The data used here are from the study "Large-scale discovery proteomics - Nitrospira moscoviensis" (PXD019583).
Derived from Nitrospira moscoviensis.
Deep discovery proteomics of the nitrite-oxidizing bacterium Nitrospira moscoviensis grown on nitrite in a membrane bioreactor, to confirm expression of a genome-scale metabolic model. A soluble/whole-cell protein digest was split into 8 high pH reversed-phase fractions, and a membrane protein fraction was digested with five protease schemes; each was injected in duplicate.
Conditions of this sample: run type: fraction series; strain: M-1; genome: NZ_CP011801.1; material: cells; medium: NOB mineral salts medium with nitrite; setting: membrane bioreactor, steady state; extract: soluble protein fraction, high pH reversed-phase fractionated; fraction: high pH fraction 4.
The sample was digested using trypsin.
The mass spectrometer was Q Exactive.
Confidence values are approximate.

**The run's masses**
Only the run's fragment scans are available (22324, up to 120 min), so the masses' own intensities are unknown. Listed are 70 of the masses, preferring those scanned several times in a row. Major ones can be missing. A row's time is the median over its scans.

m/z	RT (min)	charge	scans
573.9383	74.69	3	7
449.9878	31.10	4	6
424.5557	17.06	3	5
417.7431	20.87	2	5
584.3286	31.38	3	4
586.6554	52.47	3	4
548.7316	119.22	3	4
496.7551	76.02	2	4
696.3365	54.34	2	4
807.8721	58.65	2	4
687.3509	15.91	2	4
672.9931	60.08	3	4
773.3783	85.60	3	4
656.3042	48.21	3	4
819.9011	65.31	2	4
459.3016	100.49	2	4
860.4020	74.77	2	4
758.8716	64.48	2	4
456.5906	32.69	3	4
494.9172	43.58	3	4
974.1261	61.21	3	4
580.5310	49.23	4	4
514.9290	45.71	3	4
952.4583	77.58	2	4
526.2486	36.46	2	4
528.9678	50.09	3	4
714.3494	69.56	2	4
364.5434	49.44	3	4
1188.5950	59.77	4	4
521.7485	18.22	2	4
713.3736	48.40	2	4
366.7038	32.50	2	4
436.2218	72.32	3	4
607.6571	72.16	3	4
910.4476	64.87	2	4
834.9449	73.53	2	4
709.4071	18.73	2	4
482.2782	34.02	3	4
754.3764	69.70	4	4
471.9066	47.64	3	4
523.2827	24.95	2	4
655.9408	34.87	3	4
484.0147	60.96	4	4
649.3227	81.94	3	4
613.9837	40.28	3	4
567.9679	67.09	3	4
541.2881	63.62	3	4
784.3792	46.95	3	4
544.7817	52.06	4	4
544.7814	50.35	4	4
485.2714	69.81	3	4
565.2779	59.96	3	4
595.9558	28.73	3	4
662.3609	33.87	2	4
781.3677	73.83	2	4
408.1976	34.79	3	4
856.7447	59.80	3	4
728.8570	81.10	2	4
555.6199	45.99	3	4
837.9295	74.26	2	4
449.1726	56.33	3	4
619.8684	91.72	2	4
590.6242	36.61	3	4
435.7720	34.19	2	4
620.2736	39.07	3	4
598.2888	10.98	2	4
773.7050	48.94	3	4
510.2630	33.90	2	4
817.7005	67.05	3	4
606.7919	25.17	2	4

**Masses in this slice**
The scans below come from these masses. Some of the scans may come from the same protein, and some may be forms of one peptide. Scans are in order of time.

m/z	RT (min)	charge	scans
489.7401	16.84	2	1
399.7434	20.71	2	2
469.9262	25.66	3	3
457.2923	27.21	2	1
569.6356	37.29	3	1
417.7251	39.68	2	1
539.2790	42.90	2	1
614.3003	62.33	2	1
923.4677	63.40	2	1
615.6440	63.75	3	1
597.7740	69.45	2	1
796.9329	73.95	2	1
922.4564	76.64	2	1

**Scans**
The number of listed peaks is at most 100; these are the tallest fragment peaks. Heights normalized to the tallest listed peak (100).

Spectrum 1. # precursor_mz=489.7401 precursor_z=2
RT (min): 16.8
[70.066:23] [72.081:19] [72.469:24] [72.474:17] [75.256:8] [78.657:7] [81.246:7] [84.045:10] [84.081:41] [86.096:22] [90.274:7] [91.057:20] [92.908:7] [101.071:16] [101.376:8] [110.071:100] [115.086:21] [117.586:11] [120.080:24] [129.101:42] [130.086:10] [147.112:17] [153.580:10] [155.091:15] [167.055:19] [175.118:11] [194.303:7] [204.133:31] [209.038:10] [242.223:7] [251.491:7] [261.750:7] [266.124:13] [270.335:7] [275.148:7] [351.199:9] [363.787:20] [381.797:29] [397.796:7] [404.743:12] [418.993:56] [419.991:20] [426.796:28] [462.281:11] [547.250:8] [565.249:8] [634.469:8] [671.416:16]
Sequence: HQFSQFGK (95%)
Peak annotations:
Imm-Q-NH3: 84.045
Imm-K-NH3: 84.081
Imm-Q: 101.071
Imm-H: 110.071
Imm-F: 120.080
y1-H2O: 129.101
y1-NH3: 130.086
y1: 147.112
y2: 204.133
b2: 266.124
y3: 351.199

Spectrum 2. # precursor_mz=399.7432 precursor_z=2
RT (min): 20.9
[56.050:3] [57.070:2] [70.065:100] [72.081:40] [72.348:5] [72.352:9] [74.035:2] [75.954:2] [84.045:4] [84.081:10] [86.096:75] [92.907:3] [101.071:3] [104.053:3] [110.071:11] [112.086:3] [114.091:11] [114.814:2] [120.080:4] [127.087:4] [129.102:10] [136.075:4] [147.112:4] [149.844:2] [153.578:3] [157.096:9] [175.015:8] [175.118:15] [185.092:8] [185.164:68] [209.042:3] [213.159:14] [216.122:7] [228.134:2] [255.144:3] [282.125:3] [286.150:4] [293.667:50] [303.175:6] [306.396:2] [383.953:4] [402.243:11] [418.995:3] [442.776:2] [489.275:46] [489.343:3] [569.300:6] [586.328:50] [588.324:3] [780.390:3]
Sequence: LVPSVQR (98%)
Peak annotations:
Imm-P: 70.065
Imm-V: 72.081
Imm-Q-NH3: 84.045
Imm-L/I: 86.096
Imm-Q: 101.071
Imm-R-NH3: 112.086
PS-CO internal: 157.096
y1: 175.118
PS internal: 185.092
a2: 185.164
b2: 213.159
VQ internal: 228.134
y2-NH3: 286.150
y5 2+: 293.667
y2: 303.175
y3: 402.243
y4: 489.275
y5-NH3: 569.300
y5: 586.328

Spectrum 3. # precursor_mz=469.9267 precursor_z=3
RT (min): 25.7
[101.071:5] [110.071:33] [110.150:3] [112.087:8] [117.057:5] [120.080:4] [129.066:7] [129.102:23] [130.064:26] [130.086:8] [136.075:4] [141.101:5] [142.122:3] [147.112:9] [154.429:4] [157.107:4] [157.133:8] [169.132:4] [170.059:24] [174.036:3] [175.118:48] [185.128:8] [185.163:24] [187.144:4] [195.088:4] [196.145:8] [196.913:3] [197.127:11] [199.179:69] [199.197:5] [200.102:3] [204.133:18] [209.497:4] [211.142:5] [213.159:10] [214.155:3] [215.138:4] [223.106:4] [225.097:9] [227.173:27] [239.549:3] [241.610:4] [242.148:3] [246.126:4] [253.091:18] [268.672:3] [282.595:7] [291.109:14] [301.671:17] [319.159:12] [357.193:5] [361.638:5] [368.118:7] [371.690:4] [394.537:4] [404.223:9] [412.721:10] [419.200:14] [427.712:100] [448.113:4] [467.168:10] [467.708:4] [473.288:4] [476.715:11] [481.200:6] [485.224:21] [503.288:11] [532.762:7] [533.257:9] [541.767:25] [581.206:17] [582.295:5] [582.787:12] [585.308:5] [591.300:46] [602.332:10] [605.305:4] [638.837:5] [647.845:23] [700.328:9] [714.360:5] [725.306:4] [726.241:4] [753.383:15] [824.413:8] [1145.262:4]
Sequence: ILVIDHDEAARR (99%)
Peak annotations:
Imm-H: 110.071
Imm-R-NH3: 112.087
y1-H2O: 157.107
y1: 175.118
LV-CO internal: 185.163
a2: 199.179
LV internal: 213.159
DH-CO internal: 225.097
b2: 227.173
DH internal: 253.091
y5 2+: 301.671
DHD internal: 368.118
y10 3+: 394.537
y7-NH3 2+: 419.200
y7 2+: 427.712
y4: 473.288
y8-NH3 2+: 476.715
IDHD internal: 481.200
y8 2+: 485.224
y9-H2O 2+: 532.762
y9-NH3 2+: 533.257
y9 2+: 541.767
y10-H2O 2+: 582.295
y10-NH3 2+: 582.787
y5-NH3: 585.308
y10 2+: 591.300
y5: 602.332
y11-H2O 2+: 638.837
y11 2+: 647.845
y6-NH3: 700.328

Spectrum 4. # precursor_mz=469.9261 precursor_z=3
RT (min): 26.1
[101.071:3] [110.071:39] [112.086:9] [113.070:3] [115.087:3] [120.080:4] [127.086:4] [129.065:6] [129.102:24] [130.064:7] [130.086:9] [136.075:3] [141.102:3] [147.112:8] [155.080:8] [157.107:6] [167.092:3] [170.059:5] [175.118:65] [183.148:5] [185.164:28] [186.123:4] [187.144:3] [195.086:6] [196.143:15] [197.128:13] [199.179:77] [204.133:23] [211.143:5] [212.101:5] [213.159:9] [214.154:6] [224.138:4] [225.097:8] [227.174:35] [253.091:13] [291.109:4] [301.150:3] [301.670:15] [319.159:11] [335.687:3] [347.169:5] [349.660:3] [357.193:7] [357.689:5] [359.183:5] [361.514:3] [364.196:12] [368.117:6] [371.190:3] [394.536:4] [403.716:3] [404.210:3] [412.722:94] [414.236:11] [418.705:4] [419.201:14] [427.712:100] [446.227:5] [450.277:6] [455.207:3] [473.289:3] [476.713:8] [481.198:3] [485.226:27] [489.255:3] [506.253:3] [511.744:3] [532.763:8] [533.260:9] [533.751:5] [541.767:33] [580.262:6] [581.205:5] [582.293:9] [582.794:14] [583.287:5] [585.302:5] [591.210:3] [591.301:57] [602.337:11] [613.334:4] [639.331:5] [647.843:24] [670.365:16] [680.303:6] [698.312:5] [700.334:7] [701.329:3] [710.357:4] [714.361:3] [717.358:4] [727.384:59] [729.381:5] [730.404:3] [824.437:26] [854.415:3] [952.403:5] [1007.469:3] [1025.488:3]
The same precursor as scan 3 and at about the same time. Recurring here: scan 3's y5, y5 2+, y7 2+, y8 2+, y9 2+, y10 2+, y10 3+ and y11 2+.
Sequence: ILVIDHDEAARR (99%)
Peak annotations:
Imm-H: 110.071
Imm-R-NH3: 112.086
y1-H2O: 157.107
y1: 175.118
LV-CO internal: 185.164
a2: 199.179
LV internal: 213.159
DH-CO internal: 225.097
b2: 227.174
DH internal: 253.091
y5 2+: 301.670
y6 2+: 359.183
y9 3+: 361.514
DHD internal: 368.117
y10 3+: 394.536
y7-H2O 2+: 418.705
y7-NH3 2+: 419.201
y7 2+: 427.712
y4: 473.289
y8-NH3 2+: 476.713
IDHD internal: 481.198
y8 2+: 485.226
y9-H2O 2+: 532.763
y9-H2O 2+ M+1: 533.260
y9 2+: 541.767
y10-H2O 2+: 582.293
y10-NH3 2+: 582.794
y5-NH3: 585.302
y10 2+: 591.301
y5: 602.337
y11-NH3 2+: 639.331
y11 2+: 647.843
y6-NH3: 700.334
y6: 717.358
y7: 854.415

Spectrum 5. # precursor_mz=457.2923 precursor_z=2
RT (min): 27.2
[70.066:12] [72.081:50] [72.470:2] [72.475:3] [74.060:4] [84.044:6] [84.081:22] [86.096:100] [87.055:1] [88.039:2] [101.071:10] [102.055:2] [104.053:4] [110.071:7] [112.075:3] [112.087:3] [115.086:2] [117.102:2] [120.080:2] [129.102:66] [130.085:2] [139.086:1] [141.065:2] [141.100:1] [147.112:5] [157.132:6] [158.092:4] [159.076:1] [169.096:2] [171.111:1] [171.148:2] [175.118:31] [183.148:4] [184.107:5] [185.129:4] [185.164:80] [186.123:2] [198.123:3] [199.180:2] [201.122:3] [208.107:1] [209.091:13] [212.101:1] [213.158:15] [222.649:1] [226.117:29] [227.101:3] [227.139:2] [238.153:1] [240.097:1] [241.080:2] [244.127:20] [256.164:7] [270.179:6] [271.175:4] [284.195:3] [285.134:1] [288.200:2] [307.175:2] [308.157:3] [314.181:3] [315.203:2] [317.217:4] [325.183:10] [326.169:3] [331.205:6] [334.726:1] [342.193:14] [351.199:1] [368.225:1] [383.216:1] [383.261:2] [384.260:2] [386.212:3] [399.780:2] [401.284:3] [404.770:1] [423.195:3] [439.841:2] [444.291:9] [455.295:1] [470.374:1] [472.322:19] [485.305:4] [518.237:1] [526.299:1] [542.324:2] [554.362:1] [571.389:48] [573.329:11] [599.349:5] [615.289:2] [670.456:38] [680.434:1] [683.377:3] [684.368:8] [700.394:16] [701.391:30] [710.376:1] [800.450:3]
Sequence: DKVVALIR (99%)
Peak annotations:
Imm-V: 72.081
Imm-K-NH3: 84.081
Imm-L/I: 86.096
a1: 88.039
Imm-R-NH3: 112.087
AL-CO internal: 157.132
y1-NH3: 158.092
VA internal: 171.111
y1: 175.118
AL internal: 185.129
b2-H2O: 226.117
b2-NH3: 227.101
b2: 244.127
VVA internal: 270.179
y2-NH3: 271.175
VAL internal: 284.195
y2: 288.200
a3: 315.203
b3-H2O: 325.183
b3-NH3: 326.169
VVAL internal: 383.261
y3-NH3: 384.260
y7 2+: 399.780
y3: 401.284
y4-NH3: 455.295
y4: 472.322
y5-NH3: 554.362
y5: 571.389
y6: 670.456
Apparently also in the isolation window: LVTGGPAGLK [z=2] - y1 147.112, b2 213.158, y3 317.217, y5 485.305, y6 542.324, y7 599.349, y8 700.394

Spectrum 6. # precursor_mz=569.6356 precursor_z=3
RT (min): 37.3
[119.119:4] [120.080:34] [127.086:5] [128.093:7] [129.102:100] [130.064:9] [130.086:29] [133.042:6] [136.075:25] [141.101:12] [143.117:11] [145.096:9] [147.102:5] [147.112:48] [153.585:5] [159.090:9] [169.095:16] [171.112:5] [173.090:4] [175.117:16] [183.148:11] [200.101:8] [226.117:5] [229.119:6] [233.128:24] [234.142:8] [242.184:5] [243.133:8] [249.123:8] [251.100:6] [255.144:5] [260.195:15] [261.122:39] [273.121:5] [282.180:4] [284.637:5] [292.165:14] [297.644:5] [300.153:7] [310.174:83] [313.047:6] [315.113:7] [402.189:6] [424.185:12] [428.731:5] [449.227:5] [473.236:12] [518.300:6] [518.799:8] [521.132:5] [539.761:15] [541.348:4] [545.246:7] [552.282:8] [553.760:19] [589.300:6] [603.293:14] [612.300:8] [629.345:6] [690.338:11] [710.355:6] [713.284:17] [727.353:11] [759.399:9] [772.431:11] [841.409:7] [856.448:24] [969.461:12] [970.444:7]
Sequence: MNRPIDNQHVLEIK (99%)
Peak annotations:
y1-H2O: 129.102
y1-NH3: 130.086
y1: 147.112
y2-H2O: 242.184
y2: 260.195
b3: 402.189
b9-NH3 2+: 545.246
b9 2+: 553.760
b10 2+: 603.293
b6: 727.353
b8: 969.461

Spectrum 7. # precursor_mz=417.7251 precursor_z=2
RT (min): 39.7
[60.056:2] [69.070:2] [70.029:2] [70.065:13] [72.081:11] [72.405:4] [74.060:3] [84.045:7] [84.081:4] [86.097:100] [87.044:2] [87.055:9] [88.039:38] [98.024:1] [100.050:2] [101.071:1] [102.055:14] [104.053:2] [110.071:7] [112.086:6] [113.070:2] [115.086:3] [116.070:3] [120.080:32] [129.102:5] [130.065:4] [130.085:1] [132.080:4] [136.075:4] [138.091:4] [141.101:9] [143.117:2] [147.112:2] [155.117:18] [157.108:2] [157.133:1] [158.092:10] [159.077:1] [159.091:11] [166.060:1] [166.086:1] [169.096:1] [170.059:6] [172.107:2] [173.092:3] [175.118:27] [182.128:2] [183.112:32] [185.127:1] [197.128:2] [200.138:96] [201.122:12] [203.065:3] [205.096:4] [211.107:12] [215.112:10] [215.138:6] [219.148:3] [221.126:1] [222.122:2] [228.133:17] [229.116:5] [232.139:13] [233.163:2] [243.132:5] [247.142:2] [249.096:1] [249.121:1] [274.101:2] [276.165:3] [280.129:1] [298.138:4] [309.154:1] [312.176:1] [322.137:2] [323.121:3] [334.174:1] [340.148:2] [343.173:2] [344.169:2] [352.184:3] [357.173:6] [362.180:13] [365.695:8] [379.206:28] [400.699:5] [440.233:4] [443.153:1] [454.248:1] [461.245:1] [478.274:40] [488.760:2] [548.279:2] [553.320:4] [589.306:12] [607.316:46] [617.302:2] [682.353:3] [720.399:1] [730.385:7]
Sequence: NLEVFGR (99%)
Peak annotations:
Imm-V: 72.081
Imm-E-H2O: 84.045
Imm-L/I: 86.097
a1: 87.055
Imm-E: 102.055
Imm-R-NH3: 112.086
Imm-F: 120.080
y1-H2O: 157.108
y1-NH3: 158.092
y1: 175.118
a2: 200.138
EV-CO internal: 201.122
FG internal: 205.096
b2-NH3: 211.107
y2-NH3: 215.112
LE-CO internal: 215.138
VF-CO internal: 219.148
b2: 228.133
EV internal: 229.116
y2: 232.139
LE internal: 243.132
VF internal: 247.142
b3-NH3: 340.148
b3: 357.173
y3-NH3: 362.180
y3: 379.206
y4-NH3: 461.245
y4: 478.274
y5-H2O: 589.306
y5: 607.316
y6: 720.399

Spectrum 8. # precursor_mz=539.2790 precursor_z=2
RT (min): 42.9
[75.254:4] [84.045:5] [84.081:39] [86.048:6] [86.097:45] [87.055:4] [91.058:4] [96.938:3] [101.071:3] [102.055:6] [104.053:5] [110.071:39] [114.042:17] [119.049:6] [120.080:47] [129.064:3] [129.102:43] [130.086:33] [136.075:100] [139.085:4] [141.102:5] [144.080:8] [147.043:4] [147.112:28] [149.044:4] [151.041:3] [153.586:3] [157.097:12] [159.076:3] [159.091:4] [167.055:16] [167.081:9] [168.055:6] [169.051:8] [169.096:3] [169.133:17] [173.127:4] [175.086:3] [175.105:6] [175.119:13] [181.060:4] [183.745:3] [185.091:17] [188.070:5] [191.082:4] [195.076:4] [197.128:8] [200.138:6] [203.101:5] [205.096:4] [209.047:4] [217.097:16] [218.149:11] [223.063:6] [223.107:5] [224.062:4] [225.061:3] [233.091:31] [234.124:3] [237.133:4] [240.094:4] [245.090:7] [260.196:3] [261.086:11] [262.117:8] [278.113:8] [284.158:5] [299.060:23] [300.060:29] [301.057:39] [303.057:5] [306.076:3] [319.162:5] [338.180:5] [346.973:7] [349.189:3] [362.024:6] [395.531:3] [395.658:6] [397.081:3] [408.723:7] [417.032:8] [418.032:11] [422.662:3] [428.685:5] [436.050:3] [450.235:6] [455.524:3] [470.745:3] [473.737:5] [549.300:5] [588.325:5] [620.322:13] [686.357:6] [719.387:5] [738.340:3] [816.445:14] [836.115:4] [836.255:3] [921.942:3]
Sequence: TTTWEQLAK (95%)
Peak annotations:
Imm-E-H2O: 84.045
Imm-K-NH3: 84.081
Imm-L/I: 86.097
Imm-Q: 101.071
Imm-E: 102.055
y1-H2O: 129.102
y1-NH3: 130.086
y1: 147.112
Imm-W: 159.091
a2: 175.105
b2-H2O: 185.091
y2-H2O: 200.138
b2: 203.101
y2: 218.149
y5: 588.325

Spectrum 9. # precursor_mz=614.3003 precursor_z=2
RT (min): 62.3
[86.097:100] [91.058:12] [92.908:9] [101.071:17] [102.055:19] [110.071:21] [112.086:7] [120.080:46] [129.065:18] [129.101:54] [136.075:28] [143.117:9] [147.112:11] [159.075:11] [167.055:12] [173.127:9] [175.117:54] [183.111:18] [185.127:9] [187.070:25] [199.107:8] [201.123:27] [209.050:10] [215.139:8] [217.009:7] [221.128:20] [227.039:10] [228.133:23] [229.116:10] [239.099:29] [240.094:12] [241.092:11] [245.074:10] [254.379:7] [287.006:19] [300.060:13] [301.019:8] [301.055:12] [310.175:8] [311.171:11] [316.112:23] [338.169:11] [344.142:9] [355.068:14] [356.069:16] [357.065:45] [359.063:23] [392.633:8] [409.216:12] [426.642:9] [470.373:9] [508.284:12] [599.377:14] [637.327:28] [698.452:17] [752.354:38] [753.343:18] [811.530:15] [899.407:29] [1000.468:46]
Sequence: GAVTFDEVSFR (99%)
Peak annotations:
a2: 101.071
Imm-E: 102.055
Imm-R-NH3: 112.086
Imm-F: 120.080
b2: 129.065
y1: 175.117
b3: 228.133
b4-H2O: 311.171
DEV internal: 344.142
y3: 409.216
y4: 508.284
y5: 637.327
y6: 752.354
y8: 1000.468

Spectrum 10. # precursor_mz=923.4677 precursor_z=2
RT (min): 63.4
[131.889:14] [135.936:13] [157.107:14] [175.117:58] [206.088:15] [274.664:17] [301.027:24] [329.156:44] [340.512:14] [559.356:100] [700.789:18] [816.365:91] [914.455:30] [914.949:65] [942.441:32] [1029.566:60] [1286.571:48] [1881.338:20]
Sequence: RGDC(cam)VIDIGANDGTLLR at M+1 (90%)
Peak annotations:
y1-H2O: 157.107
y1: 175.117
b3: 329.156
y5: 559.356
b7: 816.365
prec-NH3 2+: 914.455
prec-NH3 2+ M+1: 914.949
y10: 1029.566
b12: 1286.571

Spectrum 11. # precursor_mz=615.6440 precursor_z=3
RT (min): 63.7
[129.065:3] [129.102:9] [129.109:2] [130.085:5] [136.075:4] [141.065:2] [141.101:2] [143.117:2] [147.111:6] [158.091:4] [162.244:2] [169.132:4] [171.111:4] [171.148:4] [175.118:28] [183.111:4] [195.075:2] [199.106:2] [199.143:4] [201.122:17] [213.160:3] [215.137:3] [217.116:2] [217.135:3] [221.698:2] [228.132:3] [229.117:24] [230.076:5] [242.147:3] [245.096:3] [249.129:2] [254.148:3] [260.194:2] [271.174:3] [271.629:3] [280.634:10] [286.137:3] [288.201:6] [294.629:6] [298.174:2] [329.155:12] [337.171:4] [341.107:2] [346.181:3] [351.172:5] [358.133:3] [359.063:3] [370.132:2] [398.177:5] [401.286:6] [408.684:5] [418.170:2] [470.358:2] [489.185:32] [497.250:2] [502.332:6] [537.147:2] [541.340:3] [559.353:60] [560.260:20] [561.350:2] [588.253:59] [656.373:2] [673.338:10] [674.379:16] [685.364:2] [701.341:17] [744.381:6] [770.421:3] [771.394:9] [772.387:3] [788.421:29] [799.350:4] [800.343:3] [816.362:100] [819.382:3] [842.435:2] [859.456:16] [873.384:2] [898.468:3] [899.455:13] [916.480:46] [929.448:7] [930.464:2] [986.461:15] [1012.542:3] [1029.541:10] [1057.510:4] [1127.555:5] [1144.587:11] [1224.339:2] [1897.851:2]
Sequence: RGDC(cam)VIDIGANDGTLLR (99%)
Peak annotations:
GA internal: 129.065
IG-CO internal: 143.117
y1-NH3: 158.091
IG internal: 171.111
y1: 175.118
ID-CO internal: 201.122
VI internal: 213.160
TL internal: 215.137
ID internal: 229.117
ND internal: 230.076
IGA internal: 242.147
b4 2+: 245.096
y2-NH3: 271.174
DIG internal: 286.137
y2: 288.201
b5 2+: 294.629
b3: 329.155
b6 2+: 351.172
GAND internal: 358.133
y3: 401.286
b7 2+: 408.684
b4: 489.185
y4: 502.332
y5-H2O: 541.340
y5: 559.353
a5: 560.260
b5: 588.253
y6-H2O: 656.373
a6: 673.338
y6: 674.379
b6: 701.341
y7-NH3: 771.394
y7: 788.421
b7: 816.362
y8-NH3: 842.435
y8: 859.456
y9-H2O: 898.468
y9-NH3: 899.455
y9: 916.480
b8: 929.448
b9: 986.461
y10-NH3: 1012.542
b10: 1057.510
y11-NH3: 1127.555
y11: 1144.587

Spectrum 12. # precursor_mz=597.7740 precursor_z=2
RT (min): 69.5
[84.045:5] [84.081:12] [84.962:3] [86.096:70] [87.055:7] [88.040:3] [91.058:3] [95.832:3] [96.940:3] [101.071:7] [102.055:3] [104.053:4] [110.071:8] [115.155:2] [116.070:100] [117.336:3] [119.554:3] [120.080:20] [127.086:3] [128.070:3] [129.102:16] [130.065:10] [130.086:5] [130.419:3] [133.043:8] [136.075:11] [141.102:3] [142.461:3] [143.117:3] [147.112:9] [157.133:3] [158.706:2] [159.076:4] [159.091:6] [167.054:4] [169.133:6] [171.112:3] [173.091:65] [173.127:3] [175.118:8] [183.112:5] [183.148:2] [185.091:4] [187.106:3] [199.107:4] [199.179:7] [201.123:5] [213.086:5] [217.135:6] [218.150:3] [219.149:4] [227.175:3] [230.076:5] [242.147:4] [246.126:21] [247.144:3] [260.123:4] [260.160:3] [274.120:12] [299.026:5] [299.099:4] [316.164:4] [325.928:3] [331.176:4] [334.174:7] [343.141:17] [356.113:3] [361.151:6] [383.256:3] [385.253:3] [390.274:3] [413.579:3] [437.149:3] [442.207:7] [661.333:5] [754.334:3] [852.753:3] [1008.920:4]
Sequence: C(cam)LSVFVNDSGP (98%)
Peak annotations:
Imm-L/I: 86.096
Imm-N: 87.055
Imm-D: 88.040
y1: 116.070
Imm-F: 120.080
a1: 133.043
y2: 173.091
LS-CO internal: 173.127
LS-H2O internal: 183.112
SV internal: 187.106
LS internal: 201.123
VF-CO internal: 219.149
ND internal: 230.076
a2: 246.126
VF internal: 247.144
y3: 260.123
b2: 274.120
SVF-H2O internal: 316.164
SVF internal: 334.174
b3-H2O: 343.141
b3: 361.151
b4-H2O: 442.207

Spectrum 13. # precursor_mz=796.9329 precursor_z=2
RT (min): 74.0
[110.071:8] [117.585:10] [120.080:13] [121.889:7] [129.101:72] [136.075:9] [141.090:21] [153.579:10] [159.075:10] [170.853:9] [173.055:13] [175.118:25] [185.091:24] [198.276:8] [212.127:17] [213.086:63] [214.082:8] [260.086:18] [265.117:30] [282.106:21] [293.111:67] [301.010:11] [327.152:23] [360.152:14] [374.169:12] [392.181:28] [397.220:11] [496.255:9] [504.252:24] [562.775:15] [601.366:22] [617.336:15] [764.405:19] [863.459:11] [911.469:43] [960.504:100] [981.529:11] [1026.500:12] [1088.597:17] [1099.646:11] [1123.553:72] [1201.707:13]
Sequence: EYVIKPFDAELLR (99%)
Peak annotations:
Imm-F: 120.080
Imm-Y: 136.075
y1: 175.118
a2: 265.117
b2: 293.111
PFD internal: 360.152
b3-H2O: 374.169
b3: 392.181
y5: 601.366
y7: 863.459
y8: 960.504
y9: 1088.597
y10: 1201.707
Apparently also in the isolation window: DGSPDPDFFLNQSR [z=2] - b2 173.055, b3 260.086, y4 504.252, y5 617.336, y6 764.405, y7 911.469, y8 1026.500, y9 1123.553

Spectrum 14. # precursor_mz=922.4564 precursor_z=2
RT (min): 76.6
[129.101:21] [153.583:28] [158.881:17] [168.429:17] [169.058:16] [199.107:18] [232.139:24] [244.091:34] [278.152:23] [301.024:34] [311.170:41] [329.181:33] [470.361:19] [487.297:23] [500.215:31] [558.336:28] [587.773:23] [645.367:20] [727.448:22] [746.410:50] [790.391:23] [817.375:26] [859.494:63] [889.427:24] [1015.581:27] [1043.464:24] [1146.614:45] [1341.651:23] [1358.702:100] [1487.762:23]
Sequence: ADGIEPDMGVITSAGVVGR (99%)
Peak annotations:
b2-H2O: 169.058
y2: 232.139
b3: 244.091
y5: 487.297
PDMGV internal: 500.215
y6: 558.336
y7: 645.367
y8: 746.410
y9: 859.494
y11: 1015.581
y12: 1146.614
y14: 1358.702
y15: 1487.762

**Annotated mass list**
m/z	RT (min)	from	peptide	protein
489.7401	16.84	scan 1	HQFSQFGK	hlyB
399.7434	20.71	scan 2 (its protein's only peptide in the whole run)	LVPSVQR	histidine kinase (A0A0K2G6M1) (rests on one peptide)
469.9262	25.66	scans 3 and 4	ILVIDHDEAARR	Response regulatory domain-containing protein (A0A0K2GHK2)
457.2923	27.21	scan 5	DKVVALIR	C-methyltransferase (A0A0K2GGB2)
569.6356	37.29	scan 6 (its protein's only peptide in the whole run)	MNRPIDNQHVLEIK	aroF (rests on one peptide)
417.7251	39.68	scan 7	NLEVFGR	C-methyltransferase (A0A0K2GGB2)
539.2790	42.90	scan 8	TTTWEQLAK	hlyB
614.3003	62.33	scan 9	GAVTFDEVSFR	hlyB
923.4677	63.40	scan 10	RGDC(cam)VIDIGANDGTLLR at M+1	C-methyltransferase (A0A0K2GGB2)
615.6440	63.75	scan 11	RGDC(cam)VIDIGANDGTLLR	C-methyltransferase (A0A0K2GGB2)
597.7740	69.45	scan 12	C(cam)LSVFVNDSGP	Response regulatory domain-containing protein (A0A0K2GHK2)
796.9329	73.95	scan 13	EYVIKPFDAELLR	Response regulatory domain-containing protein (A0A0K2GHK2)
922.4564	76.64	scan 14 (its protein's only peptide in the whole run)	ADGIEPDMGVITSAGVVGR	Cell shape-determining protein MreC (A0A0K2G8W5) (rests on one peptide)

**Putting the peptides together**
- Scans 1, 8 and 9: 3 peptides of Type I secretion system ATPase HlyB (hlyB, A0A0K2GAF6). These scans cover residues 45-52, 74-82 and 479-489 of its 724 residues.
- Scans 3, 4, 12 and 13: 3 peptides of Response regulatory domain-containing protein (NITMOv2_4041, A0A0K2GHK2). These scans cover residues 60-71, 158-170 and 173-183 of its 183 residues.
- Scans 5, 7, 10 and 11: 3 peptides of C-methyltransferase (NITMOv2_3502, A0A0K2GGB2). These scans cover residues 107-123, 140-146 and 313-320 of its 425 residues.